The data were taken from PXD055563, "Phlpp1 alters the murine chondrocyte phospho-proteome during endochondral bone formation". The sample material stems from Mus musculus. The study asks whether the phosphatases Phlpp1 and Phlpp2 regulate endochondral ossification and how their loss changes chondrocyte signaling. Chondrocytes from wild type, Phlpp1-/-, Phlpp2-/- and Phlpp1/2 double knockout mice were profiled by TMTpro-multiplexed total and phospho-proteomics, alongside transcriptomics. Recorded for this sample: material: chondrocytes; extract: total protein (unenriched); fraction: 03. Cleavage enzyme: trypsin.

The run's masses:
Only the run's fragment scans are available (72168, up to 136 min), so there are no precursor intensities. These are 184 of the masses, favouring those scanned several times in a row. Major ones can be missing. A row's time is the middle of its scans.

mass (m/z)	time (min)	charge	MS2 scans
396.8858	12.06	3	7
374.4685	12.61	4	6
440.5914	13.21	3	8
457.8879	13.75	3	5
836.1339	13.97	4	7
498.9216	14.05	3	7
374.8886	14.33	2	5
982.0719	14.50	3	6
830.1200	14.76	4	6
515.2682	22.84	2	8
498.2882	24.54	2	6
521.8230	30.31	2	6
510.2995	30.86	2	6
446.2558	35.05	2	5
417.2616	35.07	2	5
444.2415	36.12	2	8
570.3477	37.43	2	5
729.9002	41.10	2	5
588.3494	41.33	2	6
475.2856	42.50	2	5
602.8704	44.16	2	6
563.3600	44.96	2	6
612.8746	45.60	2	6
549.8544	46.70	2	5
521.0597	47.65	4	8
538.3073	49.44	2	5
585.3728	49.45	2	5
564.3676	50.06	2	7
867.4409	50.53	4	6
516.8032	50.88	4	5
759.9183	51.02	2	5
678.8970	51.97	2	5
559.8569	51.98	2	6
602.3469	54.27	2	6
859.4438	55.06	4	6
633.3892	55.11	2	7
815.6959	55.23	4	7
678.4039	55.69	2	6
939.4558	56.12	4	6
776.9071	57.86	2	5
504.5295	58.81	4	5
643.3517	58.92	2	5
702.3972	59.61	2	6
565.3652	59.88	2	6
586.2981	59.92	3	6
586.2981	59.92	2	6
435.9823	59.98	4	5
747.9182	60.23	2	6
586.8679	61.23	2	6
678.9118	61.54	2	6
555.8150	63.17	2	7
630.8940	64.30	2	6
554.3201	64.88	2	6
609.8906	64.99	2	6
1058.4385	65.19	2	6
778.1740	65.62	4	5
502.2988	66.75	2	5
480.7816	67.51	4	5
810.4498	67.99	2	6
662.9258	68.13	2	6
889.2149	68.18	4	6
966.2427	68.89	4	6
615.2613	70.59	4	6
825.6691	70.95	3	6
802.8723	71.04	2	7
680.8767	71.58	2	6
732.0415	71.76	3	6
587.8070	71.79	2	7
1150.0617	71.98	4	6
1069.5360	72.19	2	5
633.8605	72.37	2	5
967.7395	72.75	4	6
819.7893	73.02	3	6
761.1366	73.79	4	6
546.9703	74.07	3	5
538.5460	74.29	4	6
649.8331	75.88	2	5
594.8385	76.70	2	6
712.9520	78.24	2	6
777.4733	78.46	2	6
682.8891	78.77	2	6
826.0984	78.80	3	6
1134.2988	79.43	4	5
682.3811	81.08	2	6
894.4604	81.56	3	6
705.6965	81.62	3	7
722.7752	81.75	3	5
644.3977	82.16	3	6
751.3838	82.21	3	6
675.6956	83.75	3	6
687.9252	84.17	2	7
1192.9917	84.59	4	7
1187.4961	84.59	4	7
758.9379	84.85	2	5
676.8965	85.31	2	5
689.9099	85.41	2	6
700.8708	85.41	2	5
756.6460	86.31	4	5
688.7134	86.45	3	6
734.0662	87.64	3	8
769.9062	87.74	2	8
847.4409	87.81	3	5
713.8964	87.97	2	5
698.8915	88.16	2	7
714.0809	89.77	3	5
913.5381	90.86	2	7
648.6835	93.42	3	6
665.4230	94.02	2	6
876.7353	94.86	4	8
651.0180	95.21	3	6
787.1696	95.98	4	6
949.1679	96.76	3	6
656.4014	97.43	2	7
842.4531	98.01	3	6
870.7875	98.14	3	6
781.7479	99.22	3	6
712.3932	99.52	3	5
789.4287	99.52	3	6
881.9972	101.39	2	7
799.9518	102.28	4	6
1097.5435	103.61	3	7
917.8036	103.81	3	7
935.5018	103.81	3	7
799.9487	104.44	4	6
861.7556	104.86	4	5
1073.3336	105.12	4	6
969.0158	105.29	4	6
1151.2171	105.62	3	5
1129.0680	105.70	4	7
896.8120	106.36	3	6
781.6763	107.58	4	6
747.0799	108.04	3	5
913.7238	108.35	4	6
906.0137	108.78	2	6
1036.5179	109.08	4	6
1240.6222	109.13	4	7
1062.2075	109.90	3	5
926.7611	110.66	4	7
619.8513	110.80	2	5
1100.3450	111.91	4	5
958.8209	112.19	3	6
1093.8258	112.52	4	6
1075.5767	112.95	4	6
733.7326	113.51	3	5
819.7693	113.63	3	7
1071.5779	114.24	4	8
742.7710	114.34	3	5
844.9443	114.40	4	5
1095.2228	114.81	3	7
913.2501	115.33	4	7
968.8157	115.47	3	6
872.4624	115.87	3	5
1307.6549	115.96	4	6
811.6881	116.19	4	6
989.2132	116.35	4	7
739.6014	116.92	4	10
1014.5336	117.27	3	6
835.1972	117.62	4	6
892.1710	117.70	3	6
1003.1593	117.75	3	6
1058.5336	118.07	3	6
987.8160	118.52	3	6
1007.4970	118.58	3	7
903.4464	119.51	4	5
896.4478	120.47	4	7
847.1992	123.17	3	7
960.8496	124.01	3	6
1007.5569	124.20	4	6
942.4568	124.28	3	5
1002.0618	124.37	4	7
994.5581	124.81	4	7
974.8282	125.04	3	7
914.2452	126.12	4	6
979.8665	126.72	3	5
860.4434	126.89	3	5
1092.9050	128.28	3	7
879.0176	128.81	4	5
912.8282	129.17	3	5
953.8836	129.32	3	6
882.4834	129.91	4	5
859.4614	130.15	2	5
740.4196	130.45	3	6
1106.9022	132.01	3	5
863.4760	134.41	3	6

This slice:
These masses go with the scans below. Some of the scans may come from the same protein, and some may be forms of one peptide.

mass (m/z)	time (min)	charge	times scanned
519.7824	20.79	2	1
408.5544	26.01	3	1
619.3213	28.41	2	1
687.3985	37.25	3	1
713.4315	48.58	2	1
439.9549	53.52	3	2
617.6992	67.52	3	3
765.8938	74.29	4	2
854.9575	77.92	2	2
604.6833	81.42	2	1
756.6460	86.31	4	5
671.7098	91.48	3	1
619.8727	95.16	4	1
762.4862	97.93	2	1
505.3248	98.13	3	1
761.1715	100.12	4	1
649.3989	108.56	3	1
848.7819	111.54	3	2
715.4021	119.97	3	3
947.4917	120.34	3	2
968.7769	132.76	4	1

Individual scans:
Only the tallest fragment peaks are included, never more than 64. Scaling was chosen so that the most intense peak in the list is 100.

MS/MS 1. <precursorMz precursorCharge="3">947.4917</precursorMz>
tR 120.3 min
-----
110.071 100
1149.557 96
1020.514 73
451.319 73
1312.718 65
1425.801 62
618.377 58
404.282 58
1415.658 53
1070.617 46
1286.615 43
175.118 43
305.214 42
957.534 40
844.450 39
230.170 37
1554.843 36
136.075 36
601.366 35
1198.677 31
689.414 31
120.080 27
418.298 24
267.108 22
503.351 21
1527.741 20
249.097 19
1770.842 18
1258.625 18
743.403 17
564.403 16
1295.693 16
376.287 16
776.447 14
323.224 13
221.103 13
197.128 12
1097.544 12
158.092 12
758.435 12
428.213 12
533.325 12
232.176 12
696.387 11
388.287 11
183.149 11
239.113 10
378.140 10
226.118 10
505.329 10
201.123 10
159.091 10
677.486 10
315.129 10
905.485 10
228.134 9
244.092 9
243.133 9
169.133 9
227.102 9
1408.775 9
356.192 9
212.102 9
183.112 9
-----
Likeliest peptide: (tmtpro)-VVDASEDEHELNQLLNEALLER
Assignment confidence: 99%
Also possible: none found
Fragment annotation: 110.07 H immonium, 158.09 y1-NH3, 175.12 y1, 228.13 int. LN, 239.11 int. EH-CO, 243.13 int. EL, 244.09 int. NE, 249.10 int. EH-H2O, 267.11 int. EH, 305.21 intact tag, 315.13 int. NEA, 356.19 int. LNQ, 376.29 a1, 404.28 b1, 428.21 int. LNEA, 503.35 b2, 601.37 y5, 618.38 b3, 689.41 b4, 758.44 b5-H2O, 776.45 b5, 844.45 y7, 905.49 b6, 957.53 y8, 1020.51 b7, 1070.62 y9, 1149.56 b8, 1198.68 y10, 1258.63 a9, 1286.62 b9, 1295.69 y11-NH3, 1312.72 y11, 1408.78 y12-NH3, 1415.66 b10, 1425.80 y12, 1554.84 y13, 1770.84 b13

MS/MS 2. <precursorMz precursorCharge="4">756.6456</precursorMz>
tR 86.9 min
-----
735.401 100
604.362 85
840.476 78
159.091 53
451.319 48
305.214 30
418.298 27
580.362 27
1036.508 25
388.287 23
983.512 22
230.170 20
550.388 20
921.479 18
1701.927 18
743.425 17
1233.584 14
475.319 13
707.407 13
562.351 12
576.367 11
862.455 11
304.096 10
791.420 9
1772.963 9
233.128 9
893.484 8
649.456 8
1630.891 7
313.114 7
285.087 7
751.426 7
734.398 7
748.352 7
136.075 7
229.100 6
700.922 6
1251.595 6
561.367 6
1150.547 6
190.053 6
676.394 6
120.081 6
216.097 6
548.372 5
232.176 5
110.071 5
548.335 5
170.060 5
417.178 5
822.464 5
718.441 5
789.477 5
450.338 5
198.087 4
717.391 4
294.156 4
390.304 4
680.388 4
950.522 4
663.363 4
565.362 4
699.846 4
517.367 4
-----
Likeliest peptide: (tmtpro)-LGEMWN(deam)NTAADDK(tmtpro)QPYEK(tmtpro)
Assignment confidence: 95%
Also possible: none found
Fragment annotation: 136.08 Y immonium, 159.09 W immonium, 198.09 int. NT-H2O, 216.10 int. NT, 305.21 intact tag, 390.30 a1, 418.30 b1, 451.32 y1, 475.32 b2, 548.34 int. DK(tmtpro), 561.37 int. K(tmtpro)Q, 562.35 y2-H2O, 576.37 a3, 580.36 y2, 604.36 b3, 663.36 y12+++, 676.39 int. DK(tmtpro)Q, 700.92 y6++, 707.41 a4, 717.39 b4-H2O, 734.40 int. ADDK(tmtpro), 735.40 b4, 743.43 y3, 791.42 int. DDK(tmtpro)Q, 822.46 y4-H2O, 840.48 y4, 893.48 a5, 921.48 b5, 950.52 y5-H2O, 1036.51 b6, 1150.55 b7, 1233.58 b8-H2O, 1251.60 b8, 1630.89 y8, 1701.93 y9, 1772.96 y10

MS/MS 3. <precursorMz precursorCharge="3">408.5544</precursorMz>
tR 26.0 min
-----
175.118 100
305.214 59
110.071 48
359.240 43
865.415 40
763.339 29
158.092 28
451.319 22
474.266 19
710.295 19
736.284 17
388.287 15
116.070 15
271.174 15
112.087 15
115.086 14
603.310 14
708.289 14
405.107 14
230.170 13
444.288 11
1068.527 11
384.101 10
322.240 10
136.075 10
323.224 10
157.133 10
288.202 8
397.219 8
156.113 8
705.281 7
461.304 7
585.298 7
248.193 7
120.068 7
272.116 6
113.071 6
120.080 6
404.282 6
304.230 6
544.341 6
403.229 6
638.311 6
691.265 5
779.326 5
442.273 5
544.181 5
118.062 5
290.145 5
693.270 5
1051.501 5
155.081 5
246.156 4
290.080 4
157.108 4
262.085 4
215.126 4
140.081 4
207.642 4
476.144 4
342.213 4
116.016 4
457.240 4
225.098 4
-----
Likeliest peptide: (tmtpro)-RC(cam)EDALR
Assignment confidence: 99%
Also possible: none found
Fragment annotation: 112.09 R-NH3 immonium, 157.11 y1-H2O, 158.09 y1-NH3, 175.12 y1, 271.17 y2-NH3, 288.20 y2, 305.21 intact tag, 342.21 y3-NH3, 359.24 y3, 405.11 int. C(cam)ED, 457.24 y4-NH3, 474.27 y4, 476.14 int. C(cam)EDA, 585.30 y5-H2O, 603.31 y5, 763.34 y6, 865.42 b4

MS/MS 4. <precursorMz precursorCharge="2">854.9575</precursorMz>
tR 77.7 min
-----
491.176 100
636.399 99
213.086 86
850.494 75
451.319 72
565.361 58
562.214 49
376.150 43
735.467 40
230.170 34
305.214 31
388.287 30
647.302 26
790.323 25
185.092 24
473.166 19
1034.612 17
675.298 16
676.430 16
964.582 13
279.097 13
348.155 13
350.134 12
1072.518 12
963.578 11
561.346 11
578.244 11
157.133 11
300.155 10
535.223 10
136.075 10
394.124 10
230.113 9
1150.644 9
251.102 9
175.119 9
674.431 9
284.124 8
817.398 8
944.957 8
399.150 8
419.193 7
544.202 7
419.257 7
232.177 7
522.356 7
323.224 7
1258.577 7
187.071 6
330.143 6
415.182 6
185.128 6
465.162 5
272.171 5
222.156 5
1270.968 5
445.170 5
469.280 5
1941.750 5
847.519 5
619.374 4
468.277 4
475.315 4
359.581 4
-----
Likeliest peptide: LAPDYDALDVANK(tmtpro)
Assignment confidence: 99%
Also possible: none found
Fragment annotation: 136.08 Y immonium, 157.13 a2, 185.13 b2, 284.12 int. APD, 300.16 int. DAL, 305.21 intact tag, 350.13 int. YDA, 376.15 int. PDY, 394.12 int. DYD, 415.18 int. DALD, 451.32 y1, 465.16 int. DYDA, 491.18 int. PDYD, 562.21 int. PDYDA, 565.36 y2, 619.37 y3-NH3, 636.40 y3, 647.30 a6, 675.30 b6, 735.47 y4, 850.49 y5, 963.58 y6, 964.58 y6 13C, 1034.61 y7

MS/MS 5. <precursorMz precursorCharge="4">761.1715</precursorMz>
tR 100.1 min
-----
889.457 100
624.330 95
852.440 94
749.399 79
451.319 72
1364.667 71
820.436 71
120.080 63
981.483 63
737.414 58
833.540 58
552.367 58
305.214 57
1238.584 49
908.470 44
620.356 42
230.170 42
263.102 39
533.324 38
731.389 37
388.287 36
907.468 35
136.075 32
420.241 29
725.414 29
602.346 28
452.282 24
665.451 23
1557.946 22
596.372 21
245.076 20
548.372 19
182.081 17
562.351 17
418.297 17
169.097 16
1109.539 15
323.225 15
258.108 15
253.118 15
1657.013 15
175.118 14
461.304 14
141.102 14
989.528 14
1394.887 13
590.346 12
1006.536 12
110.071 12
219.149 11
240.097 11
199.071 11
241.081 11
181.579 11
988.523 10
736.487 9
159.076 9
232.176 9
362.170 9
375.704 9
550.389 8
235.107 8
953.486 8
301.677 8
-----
Likeliest peptide: (tmtpro)-FGDLDEQEFVYK(tmtpro)EPAITK(tmtpro)
Assignment confidence: 99%
Also possible: none found
Fragment annotation: 120.08 F immonium, 136.08 Y immonium, 305.21 intact tag, 451.32 y1, 452.28 b1, 552.37 y2, 624.33 b3, 665.45 y3, 725.41 int. YK(tmtpro)E, 736.49 y4, 737.41 b4, 833.54 y5, 852.44 b5, 953.49 a6, 981.48 b6, 1109.54 b7, 1238.58 b8, 1394.89 y7, 1557.95 y8, 1657.01 y9

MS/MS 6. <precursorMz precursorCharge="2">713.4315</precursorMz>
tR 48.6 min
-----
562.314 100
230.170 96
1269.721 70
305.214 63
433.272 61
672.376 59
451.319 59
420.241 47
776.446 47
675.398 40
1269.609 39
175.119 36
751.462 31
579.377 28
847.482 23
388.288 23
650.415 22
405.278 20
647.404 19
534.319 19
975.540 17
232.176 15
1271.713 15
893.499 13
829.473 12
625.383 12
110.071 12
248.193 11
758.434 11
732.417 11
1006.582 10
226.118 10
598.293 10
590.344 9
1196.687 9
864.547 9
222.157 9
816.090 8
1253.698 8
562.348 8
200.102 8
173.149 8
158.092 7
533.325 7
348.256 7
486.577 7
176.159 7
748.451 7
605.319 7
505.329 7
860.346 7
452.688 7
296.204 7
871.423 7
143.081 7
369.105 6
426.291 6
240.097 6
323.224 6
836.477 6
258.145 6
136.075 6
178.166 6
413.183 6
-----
Likeliest peptide: (tmtpro)-QEITAQK(tmtpro)
Assignment confidence: 99%
Also possible: none found
Fragment annotation: 200.10 int. AQ, 305.21 intact tag, 405.28 a1, 433.27 b1, 451.32 y1, 534.32 a2, 562.31 b2, 562.35 y2-NH3, 579.38 y2, 647.40 a3, 650.42 y3, 675.40 b3, 748.45 a4, 751.46 y4, 758.43 b4-H2O, 776.45 b4, 829.47 b5-H2O, 847.48 b5, 864.55 y5, 975.54 b6

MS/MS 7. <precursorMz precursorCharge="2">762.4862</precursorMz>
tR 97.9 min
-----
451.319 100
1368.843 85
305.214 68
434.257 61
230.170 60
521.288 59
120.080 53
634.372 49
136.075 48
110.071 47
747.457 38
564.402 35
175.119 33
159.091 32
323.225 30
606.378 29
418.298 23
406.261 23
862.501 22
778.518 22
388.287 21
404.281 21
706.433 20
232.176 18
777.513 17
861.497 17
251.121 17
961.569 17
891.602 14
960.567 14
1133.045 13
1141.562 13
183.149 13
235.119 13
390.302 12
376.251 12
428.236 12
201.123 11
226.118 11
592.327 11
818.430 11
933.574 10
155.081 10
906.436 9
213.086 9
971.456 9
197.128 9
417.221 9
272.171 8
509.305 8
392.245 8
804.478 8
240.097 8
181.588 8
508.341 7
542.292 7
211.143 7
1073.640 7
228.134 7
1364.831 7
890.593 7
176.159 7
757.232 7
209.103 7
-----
Likeliest peptide: (tmtpro)-ESILGGVLK(tmtpro)
Assignment confidence: 99%
Also possible: none found
Fragment annotation: 228.13 int. LGG, 305.21 intact tag, 406.26 a1, 434.26 b1, 451.32 y1, 521.29 b2, 564.40 y2, 606.38 a3, 634.37 b3, 747.46 b4, 777.51 y5, 804.48 b5, 861.50 b6, 890.59 y6, 960.57 b7

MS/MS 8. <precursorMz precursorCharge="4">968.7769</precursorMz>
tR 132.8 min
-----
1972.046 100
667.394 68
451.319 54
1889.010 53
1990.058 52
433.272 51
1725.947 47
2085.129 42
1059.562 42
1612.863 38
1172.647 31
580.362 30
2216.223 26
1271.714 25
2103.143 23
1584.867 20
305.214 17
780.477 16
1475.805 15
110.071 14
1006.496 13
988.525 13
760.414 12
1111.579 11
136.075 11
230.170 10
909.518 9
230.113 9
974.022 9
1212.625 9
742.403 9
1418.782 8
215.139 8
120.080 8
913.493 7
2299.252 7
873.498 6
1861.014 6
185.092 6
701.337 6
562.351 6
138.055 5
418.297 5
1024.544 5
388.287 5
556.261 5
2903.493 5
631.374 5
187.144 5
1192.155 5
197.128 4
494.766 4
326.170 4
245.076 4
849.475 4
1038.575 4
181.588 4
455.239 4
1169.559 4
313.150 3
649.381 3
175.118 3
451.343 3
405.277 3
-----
Likeliest peptide: (tmtpro)-QPTELDALVFGHLYTILTTQLTSDELSEK(tmtpro) via the M+1 peak
Assignment confidence: 98%
Also possible: none found
Fragment annotation: 110.07 H immonium, 120.08 F immonium, 136.08 Y immonium, 187.14 int. TI-CO, 197.13 int. TI-H2O, 215.14 int. TI, 230.11 int. TQ, 245.08 int. DE, 305.21 intact tag, 405.28 a1, 433.27 b1, 451.32 y1, 455.24 int. FGHL, 556.26 int. PTELD, 562.35 y2-H2O, 580.36 y2, 631.37 b3, 649.38 y3-H2O, 667.39 y3, 742.40 b4-H2O, 760.41 b4, 780.48 y4, 873.50 b5, 909.52 y5, 988.53 b6, 1024.54 y6, 1059.56 b7, 1111.58 y7, 1172.65 b8, 1212.63 y8, 1271.71 b9, 1418.78 b10, 1475.81 b11, 1584.87 a12, 1612.86 b12, 1725.95 b13, 1861.01 a14, 1889.01 b14, 1972.05 b15-H2O, 1990.06 b15, 2085.13 b16-H2O, 2103.14 b16, 2216.22 b17, 2299.25 b18-H2O

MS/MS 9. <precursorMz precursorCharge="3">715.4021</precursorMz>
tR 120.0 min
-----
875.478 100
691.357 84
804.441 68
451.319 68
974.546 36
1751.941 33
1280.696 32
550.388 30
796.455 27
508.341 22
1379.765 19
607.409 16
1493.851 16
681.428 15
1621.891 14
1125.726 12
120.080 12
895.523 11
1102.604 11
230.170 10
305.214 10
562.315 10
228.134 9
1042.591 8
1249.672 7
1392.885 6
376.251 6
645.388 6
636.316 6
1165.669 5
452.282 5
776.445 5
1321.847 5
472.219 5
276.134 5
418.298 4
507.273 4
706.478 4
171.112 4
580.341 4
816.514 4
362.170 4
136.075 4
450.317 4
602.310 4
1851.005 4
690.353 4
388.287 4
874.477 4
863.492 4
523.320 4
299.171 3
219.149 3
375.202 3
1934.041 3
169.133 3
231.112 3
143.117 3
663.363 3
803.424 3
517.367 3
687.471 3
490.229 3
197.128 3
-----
Likeliest peptide: none found
Some peaks fit a peptide that may have been co-isolated: (tmtpro)-SDEPK(tmtpro)DVIEEVTQAVVGK(tmtpro) (4+, m/z 714.66): 451.32 y1, 507.27 b2, 508.34 y2, 607.41 y3, 636.32 b3, 706.48 y4, 1165.67 b5, 1280.70 b6, 1379.77 b7, 1621.89 b9

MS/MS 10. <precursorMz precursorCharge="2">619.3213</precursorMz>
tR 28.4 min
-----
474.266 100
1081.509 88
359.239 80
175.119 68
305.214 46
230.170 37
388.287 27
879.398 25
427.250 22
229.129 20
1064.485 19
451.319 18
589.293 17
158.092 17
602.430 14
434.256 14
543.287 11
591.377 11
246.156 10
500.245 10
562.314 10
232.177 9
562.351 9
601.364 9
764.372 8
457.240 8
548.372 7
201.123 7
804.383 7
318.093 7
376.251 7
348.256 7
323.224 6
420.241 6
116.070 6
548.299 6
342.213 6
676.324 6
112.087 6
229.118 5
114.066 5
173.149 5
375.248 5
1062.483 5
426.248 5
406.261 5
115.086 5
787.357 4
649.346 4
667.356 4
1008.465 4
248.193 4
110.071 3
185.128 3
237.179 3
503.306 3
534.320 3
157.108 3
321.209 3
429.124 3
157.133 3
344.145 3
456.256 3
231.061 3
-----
Likeliest peptide: (tmtpro)-EQSN(deam)DIAR
Assignment confidence: 99%
Also possible: none found
Fragment annotation: 112.09 R-NH3 immonium, 157.11 y1-H2O, 157.13 int. IA-CO, 158.09 y1-NH3, 175.12 y1, 185.13 int. IA, 201.12 int. DI-CO, 229.12 int. DI, 229.13 y2-NH3, 231.06 int. N(deam)D, 246.16 y2, 305.21 intact tag, 318.09 int. SN(deam)D, 342.21 y3-NH3, 344.15 int. N(deam)DI, 359.24 y3, 406.26 a1, 434.26 b1, 456.26 y4-H2O, 457.24 y4-NH3, 474.27 y4, 534.32 a2, 562.31 b2, 589.29 y5, 649.35 b3, 676.32 y6, 764.37 b4, 787.36 y7-NH3, 804.38 y7, 879.40 b5

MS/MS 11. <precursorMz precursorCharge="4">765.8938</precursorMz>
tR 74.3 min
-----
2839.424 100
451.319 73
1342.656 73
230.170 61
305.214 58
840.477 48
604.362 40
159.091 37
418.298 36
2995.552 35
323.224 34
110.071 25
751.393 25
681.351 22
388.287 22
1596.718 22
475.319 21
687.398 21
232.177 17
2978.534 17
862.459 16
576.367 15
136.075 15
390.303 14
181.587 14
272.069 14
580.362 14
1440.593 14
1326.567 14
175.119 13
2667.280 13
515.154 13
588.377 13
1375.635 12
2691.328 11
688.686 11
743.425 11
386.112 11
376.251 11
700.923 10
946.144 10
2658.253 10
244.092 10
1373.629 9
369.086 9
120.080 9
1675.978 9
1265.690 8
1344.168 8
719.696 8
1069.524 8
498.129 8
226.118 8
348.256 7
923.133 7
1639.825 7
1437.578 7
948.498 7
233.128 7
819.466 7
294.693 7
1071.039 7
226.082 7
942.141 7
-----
Against scan 2, the neutral mass is about 36.99 Da heavier. Recurring here: scan 2's b1, b2, b3, y1, y2, y3, y4 and y6++.
Likeliest peptide: (tmtpro)-LGEM(ox)WNNTAADDK(tmtpro)QPYEK(tmtpro) plus a sodium ion in place of a proton (+21.982 Da), site not determined
Assignment confidence: 90%
Also possible: none found
Fragment annotation: 136.08 Y immonium, 159.09 W immonium, 305.21 intact tag, 390.30 a1, 418.30 b1, 451.32 y1, 475.32 b2, 576.37 a3, 580.36 y2, 604.36 b3, 687.40 b4-CH4SO, 700.92 y6++, 743.43 y3, 751.39 b4, 840.48 y4, 862.46 y9++, 948.50 y11++, 1596.72 b12-CH4SO

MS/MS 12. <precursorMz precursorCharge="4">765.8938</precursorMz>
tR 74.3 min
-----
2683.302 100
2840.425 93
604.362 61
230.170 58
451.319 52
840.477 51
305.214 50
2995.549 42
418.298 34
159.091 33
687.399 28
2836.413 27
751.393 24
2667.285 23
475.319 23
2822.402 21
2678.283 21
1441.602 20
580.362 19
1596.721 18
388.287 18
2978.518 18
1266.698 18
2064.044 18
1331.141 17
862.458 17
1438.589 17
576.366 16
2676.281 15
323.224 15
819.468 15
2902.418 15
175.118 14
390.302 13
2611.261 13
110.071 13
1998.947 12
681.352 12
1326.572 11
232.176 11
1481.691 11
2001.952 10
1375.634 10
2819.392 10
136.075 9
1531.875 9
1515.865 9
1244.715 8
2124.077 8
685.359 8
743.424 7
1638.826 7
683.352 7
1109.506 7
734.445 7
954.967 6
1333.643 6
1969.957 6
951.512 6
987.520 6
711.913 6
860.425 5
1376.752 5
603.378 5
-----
The same precursor as scan 11 and at about the same time. Recurring here: that scan's b2, b3, b4, y1, y2, y3, y4 and y9++.
Likeliest peptide: (tmtpro)-LGEM(ox)WNNTAADDK(tmtpro)QPYEK(tmtpro) and a sodium ion in place of a proton (+21.982 Da), position not fixed by the fragments
Assignment confidence: 90%
Also possible: none found
Fragment annotation: 136.08 Y immonium, 159.09 W immonium, 305.21 intact tag, 390.30 a1, 418.30 b1, 451.32 y1, 475.32 b2, 576.37 a3, 580.36 y2, 604.36 b3, 687.40 b4-CH4SO, 743.42 y3, 751.39 b4, 840.48 y4, 862.46 y9++, 951.51 y5-NH3, 987.52 b6-CH4SO, 1481.69 b11-CH4SO, 1515.87 y7, 1596.72 b12-CH4SO, 2124.08 y13

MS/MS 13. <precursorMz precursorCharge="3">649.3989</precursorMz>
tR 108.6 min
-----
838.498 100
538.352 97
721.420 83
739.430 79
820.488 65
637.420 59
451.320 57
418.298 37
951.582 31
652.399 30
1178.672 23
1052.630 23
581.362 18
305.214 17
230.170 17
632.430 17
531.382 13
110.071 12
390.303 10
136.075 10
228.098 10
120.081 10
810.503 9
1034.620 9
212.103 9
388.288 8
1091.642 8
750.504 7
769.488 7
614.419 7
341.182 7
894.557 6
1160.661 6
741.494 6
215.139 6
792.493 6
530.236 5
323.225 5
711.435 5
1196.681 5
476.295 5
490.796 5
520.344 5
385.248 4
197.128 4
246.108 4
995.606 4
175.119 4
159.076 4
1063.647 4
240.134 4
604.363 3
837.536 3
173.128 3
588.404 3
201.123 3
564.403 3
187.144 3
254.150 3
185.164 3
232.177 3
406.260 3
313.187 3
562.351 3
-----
Likeliest peptide: (tmtpro)-LYASVLTGSLVSK(tmtpro)
Assignment confidence: 99%
Also possible: none found
Fragment annotation: 136.08 Y immonium, 159.08 int. AS, 173.13 int. SL-CO, 187.14 int. LT-CO, 197.13 int. LT-H2O, 201.12 int. SL, 215.14 int. LT, 228.10 int. TGS-H2O, 246.11 int. TGS, 305.21 intact tag, 390.30 a1, 418.30 b1, 451.32 y1, 520.34 y2-H2O, 538.35 y2, 581.36 b2, 637.42 y3, 652.40 b3, 711.44 a4, 721.42 b4-H2O, 739.43 b4, 750.50 y4, 810.50 a5, 820.49 b5-H2O, 837.54 y5, 838.50 b5, 894.56 y6, 951.58 b6, 995.61 y7, 1034.62 b7-H2O, 1052.63 b7, 1091.64 b8-H2O, 1178.67 b9-H2O, 1196.68 b9

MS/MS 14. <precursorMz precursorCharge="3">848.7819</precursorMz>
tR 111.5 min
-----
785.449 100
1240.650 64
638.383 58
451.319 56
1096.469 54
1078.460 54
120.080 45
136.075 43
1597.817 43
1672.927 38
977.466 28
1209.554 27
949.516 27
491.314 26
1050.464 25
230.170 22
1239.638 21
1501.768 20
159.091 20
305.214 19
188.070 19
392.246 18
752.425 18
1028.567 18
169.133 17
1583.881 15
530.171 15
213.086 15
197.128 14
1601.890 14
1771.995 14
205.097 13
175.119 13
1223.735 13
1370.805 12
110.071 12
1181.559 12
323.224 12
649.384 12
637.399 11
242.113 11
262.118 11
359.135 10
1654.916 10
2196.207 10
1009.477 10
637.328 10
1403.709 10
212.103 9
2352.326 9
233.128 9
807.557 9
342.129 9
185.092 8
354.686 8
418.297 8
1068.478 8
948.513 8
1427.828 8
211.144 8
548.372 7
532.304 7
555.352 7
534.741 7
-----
Likeliest peptide: (tmtpro)-SVFFYPPYPDEIHGVFAVR
Assignment confidence: 55%
Also possible: none found
Fragment annotation: 110.07 H immonium, 120.08 F immonium, 136.08 Y immonium, 175.12 y1, 305.21 intact tag, 342.13 int. PDE, 392.25 b1, 491.31 b2, 638.38 b3, 785.45 b4, 948.51 b5, 1239.64 y11

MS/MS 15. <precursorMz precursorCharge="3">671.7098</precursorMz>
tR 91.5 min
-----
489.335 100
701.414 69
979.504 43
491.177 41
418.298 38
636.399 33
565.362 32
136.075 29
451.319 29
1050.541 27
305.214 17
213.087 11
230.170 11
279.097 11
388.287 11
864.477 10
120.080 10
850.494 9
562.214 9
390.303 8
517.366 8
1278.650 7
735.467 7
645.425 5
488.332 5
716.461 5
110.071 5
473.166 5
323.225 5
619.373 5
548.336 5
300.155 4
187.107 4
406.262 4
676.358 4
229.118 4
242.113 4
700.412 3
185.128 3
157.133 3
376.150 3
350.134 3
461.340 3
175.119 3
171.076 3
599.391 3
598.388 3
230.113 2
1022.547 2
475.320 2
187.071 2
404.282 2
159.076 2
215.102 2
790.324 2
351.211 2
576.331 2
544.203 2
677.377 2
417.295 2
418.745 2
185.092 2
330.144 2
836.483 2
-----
Relative to scan 4, this peptide measures about 304.21 Da heavier. Recurring here: that scan's y1, y2, y3, y4 and y5. Shifted by that mass: scan 4's b2 to 489.34, b6 to 979.50.
Likeliest peptide: (tmtpro)-LAPDYDALDVANK(tmtpro)
Assignment confidence: 99%
Also possible: none found
Fragment annotation: 136.08 Y immonium, 157.13 int. AL-CO, 159.08 int. DA-CO, 185.09 int. PD-CO, 185.13 int. AL, 187.07 int. DA, 187.11 int. DV-CO, 213.09 int. PD, 215.10 int. DV, 229.12 int. LD, 279.10 int. DY, 300.16 int. DAL, 305.21 intact tag, 350.13 int. YDA, 376.15 int. PDY, 390.30 a1, 418.30 b1, 451.32 y1, 461.34 a2, 489.34 b2, 491.18 int. PDYD, 548.34 y2-NH3, 562.21 int. PDYDA, 565.36 y2, 619.37 y3-NH3, 636.40 y3, 701.41 b4, 735.47 y4, 836.48 a5, 850.49 y5, 864.48 b5, 979.50 b6, 1022.55 a7, 1050.54 b7, 1278.65 b9

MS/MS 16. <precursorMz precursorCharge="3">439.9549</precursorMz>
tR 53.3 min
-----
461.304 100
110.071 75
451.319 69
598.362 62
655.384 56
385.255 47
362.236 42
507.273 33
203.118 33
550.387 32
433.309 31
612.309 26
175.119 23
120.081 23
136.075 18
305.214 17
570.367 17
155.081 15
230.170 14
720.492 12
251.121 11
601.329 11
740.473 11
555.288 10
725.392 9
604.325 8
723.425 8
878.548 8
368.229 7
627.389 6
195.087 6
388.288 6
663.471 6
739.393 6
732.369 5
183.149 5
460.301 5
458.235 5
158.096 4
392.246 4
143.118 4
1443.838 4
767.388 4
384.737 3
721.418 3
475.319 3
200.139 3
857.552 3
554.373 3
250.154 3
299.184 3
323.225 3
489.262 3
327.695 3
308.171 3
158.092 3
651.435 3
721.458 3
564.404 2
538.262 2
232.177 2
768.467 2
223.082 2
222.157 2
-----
Likeliest peptide: (tmtpro)-GVHGLVK(tmtpro)
Assignment confidence: 99%
Also possible: none found
Fragment annotation: 110.07 H immonium, 195.09 int. HG, 305.21 intact tag, 308.17 int. HGL, 362.24 b1, 384.74 b5++, 433.31 a2, 451.32 y1, 461.30 b2, 550.39 y2, 570.37 a3, 598.36 b3, 627.39 a4, 655.38 b4, 663.47 y3, 720.49 y4, 740.47 a5, 768.47 b5, 857.55 y5

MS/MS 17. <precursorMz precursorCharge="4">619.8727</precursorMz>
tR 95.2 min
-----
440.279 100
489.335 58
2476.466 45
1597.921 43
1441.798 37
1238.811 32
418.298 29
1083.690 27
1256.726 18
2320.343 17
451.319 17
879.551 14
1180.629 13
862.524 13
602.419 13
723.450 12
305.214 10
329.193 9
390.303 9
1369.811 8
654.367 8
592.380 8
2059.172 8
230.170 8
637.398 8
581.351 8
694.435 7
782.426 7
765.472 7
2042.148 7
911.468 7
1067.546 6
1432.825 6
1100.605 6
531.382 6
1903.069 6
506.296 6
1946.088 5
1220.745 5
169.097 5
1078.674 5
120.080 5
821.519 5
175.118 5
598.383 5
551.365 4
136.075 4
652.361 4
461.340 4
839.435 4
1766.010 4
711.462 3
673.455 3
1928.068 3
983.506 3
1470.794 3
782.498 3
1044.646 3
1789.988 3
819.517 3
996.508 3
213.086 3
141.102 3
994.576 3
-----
Likeliest peptide: (tmtpro)-ILAATNRPDIIDPAILRPGR
Assignment confidence: 99%
Also possible: none found
Fragment annotation: 141.10 int. PA-CO, 169.10 int. PA, 175.12 y1, 213.09 int. PD, 305.21 intact tag, 329.19 y3, 390.30 a1, 418.30 b1, 440.28 y8++, 531.38 b2, 551.37 int. PAILR, 581.35 y5-NH3, 598.38 y5, 602.42 b3, 673.46 b4, 694.44 y6-NH3, 711.46 y6, 765.47 y7-NH3, 782.50 y7, 862.52 y8-NH3, 879.55 y8, 994.58 y9, 1044.65 b7, 1220.75 y11, 1256.73 b9, 1369.81 b10, 1432.83 y13, 1597.92 b12, 1766.01 b14, 1928.07 y18-H2O, 1946.09 y18, 2042.15 y19-NH3, 2059.17 y19, 2476.47 prec

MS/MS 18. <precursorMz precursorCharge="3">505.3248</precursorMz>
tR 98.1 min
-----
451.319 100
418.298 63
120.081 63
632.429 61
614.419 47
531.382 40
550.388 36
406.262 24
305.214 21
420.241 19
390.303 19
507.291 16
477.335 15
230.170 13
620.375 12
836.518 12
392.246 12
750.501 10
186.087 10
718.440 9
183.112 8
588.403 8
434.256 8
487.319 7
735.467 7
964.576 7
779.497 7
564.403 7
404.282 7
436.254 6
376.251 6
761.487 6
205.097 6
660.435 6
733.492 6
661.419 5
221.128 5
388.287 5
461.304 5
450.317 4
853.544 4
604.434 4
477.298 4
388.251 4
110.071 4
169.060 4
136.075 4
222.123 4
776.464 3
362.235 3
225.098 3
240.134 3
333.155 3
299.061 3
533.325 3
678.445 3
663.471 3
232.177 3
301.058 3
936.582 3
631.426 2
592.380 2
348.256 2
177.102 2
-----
Likeliest peptide: (tmtpro)-ILTFGQVK(tmtpro)
Assignment confidence: 99%
Also possible: none found
Fragment annotation: 120.08 F immonium, 177.10 int. FG-CO, 186.09 int. GQ, 205.10 int. FG, 305.21 intact tag, 333.16 int. FGQ, 390.30 a1, 418.30 b1, 451.32 y1, 531.38 b2, 550.39 y2, 604.43 a3, 614.42 b3-H2O, 632.43 b3, 660.44 y3-H2O, 661.42 y3-NH3, 678.45 y3, 718.44 y4-NH3, 735.47 y4, 761.49 b4-H2O, 779.50 b4, 836.52 b5, 936.58 a6, 964.58 b6

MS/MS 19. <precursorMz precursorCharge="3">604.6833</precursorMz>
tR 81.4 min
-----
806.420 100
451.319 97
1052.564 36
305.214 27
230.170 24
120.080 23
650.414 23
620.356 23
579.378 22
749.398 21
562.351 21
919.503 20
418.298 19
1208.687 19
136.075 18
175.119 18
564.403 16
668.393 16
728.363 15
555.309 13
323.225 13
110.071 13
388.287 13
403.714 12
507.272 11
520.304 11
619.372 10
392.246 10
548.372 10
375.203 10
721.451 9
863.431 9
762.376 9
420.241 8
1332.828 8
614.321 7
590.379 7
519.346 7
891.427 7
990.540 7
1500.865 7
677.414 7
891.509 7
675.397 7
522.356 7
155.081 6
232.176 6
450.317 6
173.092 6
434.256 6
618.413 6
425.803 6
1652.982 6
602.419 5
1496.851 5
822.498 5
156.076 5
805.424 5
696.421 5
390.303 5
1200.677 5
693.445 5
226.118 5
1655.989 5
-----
Likeliest peptide: (tmtpro)-DSLEGLATAAQK(tmtpro)
Assignment confidence: 99%
Also possible: none found
Fragment annotation: 155.08 int. AT-H2O, 173.09 int. AT, 305.21 intact tag, 392.25 a1, 420.24 b1, 451.32 y1, 507.27 b2, 562.35 y2-NH3, 579.38 y2, 620.36 b3, 650.41 y3, 721.45 y4, 749.40 b4, 806.42 b5, 822.50 y5, 891.51 a6, 919.50 b6, 990.54 b7

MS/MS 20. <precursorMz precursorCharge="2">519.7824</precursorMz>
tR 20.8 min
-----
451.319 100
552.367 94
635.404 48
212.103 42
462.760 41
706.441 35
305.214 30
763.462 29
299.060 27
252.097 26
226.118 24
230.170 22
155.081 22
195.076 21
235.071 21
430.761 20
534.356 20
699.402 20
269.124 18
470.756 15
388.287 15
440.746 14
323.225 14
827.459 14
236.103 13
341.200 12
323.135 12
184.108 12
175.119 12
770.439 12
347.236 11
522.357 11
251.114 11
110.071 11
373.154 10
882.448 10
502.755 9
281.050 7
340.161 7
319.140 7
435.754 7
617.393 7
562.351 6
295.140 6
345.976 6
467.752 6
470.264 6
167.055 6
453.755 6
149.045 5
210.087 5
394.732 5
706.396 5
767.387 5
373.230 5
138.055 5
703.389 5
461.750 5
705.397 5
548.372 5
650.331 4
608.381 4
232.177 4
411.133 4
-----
Likeliest peptide: NPGAM(ox)TK(tmtpro)
Assignment confidence: 99%
Also possible: none found
Fragment annotation: 155.08 int. PG, 184.11 a2, 195.08 b2-NH3, 212.10 b2, 226.12 int. PGA, 251.11 b3-H2O, 252.10 b3-NH3, 269.12 b3, 305.21 intact tag, 323.14 b4-NH3, 340.16 b4, 373.15 int. PGAM(ox), 430.76 y6-CH4SO++, 451.32 y1, 453.76 y6-H2O++, 462.76 y6++, 534.36 y2-H2O, 552.37 y2, 635.40 y3-CH4SO, 699.40 y3, 706.44 y4-CH4SO, 763.46 y5-CH4SO, 770.44 y4, 827.46 y5

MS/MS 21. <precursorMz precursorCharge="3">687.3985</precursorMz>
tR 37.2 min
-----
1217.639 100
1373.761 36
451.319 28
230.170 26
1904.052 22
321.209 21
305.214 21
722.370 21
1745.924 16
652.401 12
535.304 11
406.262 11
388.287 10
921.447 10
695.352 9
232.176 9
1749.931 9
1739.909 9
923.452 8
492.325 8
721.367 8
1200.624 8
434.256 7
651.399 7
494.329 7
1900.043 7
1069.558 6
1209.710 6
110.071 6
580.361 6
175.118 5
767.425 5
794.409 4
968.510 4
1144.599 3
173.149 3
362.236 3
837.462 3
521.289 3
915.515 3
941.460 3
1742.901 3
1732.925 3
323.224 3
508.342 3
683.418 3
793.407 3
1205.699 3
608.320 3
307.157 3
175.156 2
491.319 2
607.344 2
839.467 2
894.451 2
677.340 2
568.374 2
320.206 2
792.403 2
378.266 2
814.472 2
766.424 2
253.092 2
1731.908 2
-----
Likeliest peptide: (tmtpro)-ESSSPEQQK(tmtpro)K(tmtpro)
Assignment confidence: 90%
Also possible: none found
Fragment annotation: 305.21 intact tag, 406.26 a1, 434.26 b1, 451.32 y1, 521.29 b2, 608.32 b3, 677.34 b4-H2O, 683.42 y6++, 695.35 b4, 792.40 b5, 921.45 b6

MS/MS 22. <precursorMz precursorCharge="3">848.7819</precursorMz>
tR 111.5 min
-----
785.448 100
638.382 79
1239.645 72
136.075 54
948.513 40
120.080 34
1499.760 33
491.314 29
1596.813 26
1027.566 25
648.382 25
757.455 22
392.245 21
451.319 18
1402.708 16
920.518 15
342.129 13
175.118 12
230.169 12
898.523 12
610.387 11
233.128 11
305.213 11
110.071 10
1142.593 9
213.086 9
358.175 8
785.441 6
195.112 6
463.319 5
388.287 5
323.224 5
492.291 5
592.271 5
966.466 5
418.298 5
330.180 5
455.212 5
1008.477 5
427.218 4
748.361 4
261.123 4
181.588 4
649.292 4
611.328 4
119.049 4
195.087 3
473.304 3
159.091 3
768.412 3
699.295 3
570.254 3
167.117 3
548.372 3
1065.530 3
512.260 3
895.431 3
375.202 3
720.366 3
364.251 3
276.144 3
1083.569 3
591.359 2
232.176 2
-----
Likeliest peptide: (tmtpro)-SVFFYPPYPDEIHGVFAVR
Assignment confidence: 99%
Also possible: none found
Fragment annotation: 110.07 H immonium, 120.08 F immonium, 136.08 Y immonium, 167.12 int. PP-CO, 175.12 y1, 195.09 int. HG, 195.11 int. PP, 213.09 int. PD, 233.13 int. YP-CO, 261.12 int. YP, 305.21 intact tag, 342.13 int. PDE, 358.18 int. YPP, 364.25 a1, 375.20 int. GVFA, 392.25 b1, 455.21 int. PDEI, 463.32 a2, 473.30 b2-H2O, 491.31 b2, 492.29 y4, 570.25 int. PPYPD, 591.36 y5, 592.27 int. PDEIH, 610.39 a3, 638.38 b3, 648.38 y6, 649.29 int. PDEIHG, 699.30 int. PPYPDE, 757.46 a4, 768.41 y7-NH3, 785.44 y7, 785.45 b4, 898.52 y8, 920.52 a5, 948.51 b5, 1027.57 y9, 1142.59 y10, 1239.65 y11, 1402.71 y12, 1499.76 y13, 1596.81 y14

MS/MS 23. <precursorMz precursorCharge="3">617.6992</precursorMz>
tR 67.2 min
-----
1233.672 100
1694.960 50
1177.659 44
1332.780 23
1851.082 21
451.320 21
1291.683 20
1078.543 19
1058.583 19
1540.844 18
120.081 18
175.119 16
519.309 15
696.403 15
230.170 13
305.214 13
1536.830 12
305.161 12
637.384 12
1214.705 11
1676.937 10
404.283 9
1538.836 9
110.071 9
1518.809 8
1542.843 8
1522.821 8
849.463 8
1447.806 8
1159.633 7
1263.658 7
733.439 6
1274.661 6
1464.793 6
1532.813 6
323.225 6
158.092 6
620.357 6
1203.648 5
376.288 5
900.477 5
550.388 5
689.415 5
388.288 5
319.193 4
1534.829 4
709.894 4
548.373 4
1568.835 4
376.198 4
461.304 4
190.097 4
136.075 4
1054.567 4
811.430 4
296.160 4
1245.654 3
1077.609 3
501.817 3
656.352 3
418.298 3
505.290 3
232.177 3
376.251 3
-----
Likeliest peptide: (tmtpro)-VN(deam)TLIRPDGEK(tmtpro)
Assignment confidence: 99%
Also possible: none found
Fragment annotation: 305.21 intact tag, 319.19 y3++, 376.29 a1, 404.28 b1, 451.32 y1, 501.82 b6++, 519.31 b2, 620.36 b3, 637.38 y3, 733.44 b4, 849.46 y5, 1214.71 b8, 1332.78 y9, 1447.81 y10, 1851.08 prec

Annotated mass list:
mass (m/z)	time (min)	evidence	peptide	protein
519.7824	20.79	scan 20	NPGAM(ox)TK(tmtpro)	Mical1
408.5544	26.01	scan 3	(tmtpro)-RC(cam)EDALR	Dock7
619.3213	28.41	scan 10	(tmtpro)-EQSN(deam)DIAR	Cbx5
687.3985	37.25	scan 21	(tmtpro)-ESSSPEQQK(tmtpro)K(tmtpro)	Mical1
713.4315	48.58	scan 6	(tmtpro)-QEITAQK(tmtpro)	Nvl
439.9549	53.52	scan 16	(tmtpro)-GVHGLVK(tmtpro)	Cpd
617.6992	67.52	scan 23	(tmtpro)-VN(deam)TLIRPDGEK(tmtpro)	Rpl23a
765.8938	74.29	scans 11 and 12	(tmtpro)-LGEM(ox)WNNTAADDK(tmtpro)QPYEK(tmtpro) with a sodium ion in place of a proton (+21.982 Da); the site is not settled	Hmgb1
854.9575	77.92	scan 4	LAPDYDALDVANK(tmtpro)	Rpl23a
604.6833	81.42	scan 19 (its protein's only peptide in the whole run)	(tmtpro)-DSLEGLATAAQK(tmtpro)	Rpusd2 (rests on one peptide)
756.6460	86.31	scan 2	(tmtpro)-LGEMWN(deam)NTAADDK(tmtpro)QPYEK(tmtpro)	Hmgb1
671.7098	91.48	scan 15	(tmtpro)-LAPDYDALDVANK(tmtpro)	Rpl23a
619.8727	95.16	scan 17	(tmtpro)-ILAATNRPDIIDPAILRPGR	Nvl
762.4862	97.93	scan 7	(tmtpro)-ESILGGVLK(tmtpro)	Dock7
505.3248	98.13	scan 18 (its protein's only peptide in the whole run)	(tmtpro)-ILTFGQVK(tmtpro)	Pisd (rests on one peptide)
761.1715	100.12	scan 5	(tmtpro)-FGDLDEQEFVYK(tmtpro)EPAITK(tmtpro)	Dock7 (or a close relative)
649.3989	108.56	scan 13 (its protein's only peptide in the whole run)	(tmtpro)-LYASVLTGSLVSK(tmtpro)	Alg8 (rests on one peptide)
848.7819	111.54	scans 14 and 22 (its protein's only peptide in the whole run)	(tmtpro)-SVFFYPPYPDEIHGVFAVR	Arsa (rests on one peptide)
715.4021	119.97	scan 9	not assigned	-
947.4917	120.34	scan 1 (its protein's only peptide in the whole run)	(tmtpro)-VVDASEDEHELNQLLNEALLER	Adcy3 (rests on one peptide)
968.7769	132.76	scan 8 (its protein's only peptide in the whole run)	(tmtpro)-QPTELDALVFGHLYTILTTQLTSDELSEK(tmtpro) via the M+1 peak	Mtx2 (rests on one peptide)

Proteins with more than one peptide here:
- Scans 3, 5 and 7: 3 peptides of Dedicator of cytokinesis protein 7 (Dock7, Q8R1A4). These scans cover residues 1491-1499, 1842-1859 and 2061-2067 of its 2130 residues. 1 of the peptides could also come from a close relative.
- Scans 4, 15 and 23: 2 peptides of Large ribosomal subunit protein uL23 (Rpl23a, P62751). These scans cover residues 124-134 and 140-152 of its 156 residues.
- Scans 6 and 17: 2 peptides of Nuclear valosin-containing protein-like (Nvl, Q9DBY8). These scans cover residues 719-738 and 806-812 of its 855 residues.
- Scans 20 and 21: 2 peptides of [F-actin]-monooxygenase MICAL1 (Mical1, Q8VDP3). These scans cover residues 886-892 and 946-955 of its 1048 residues.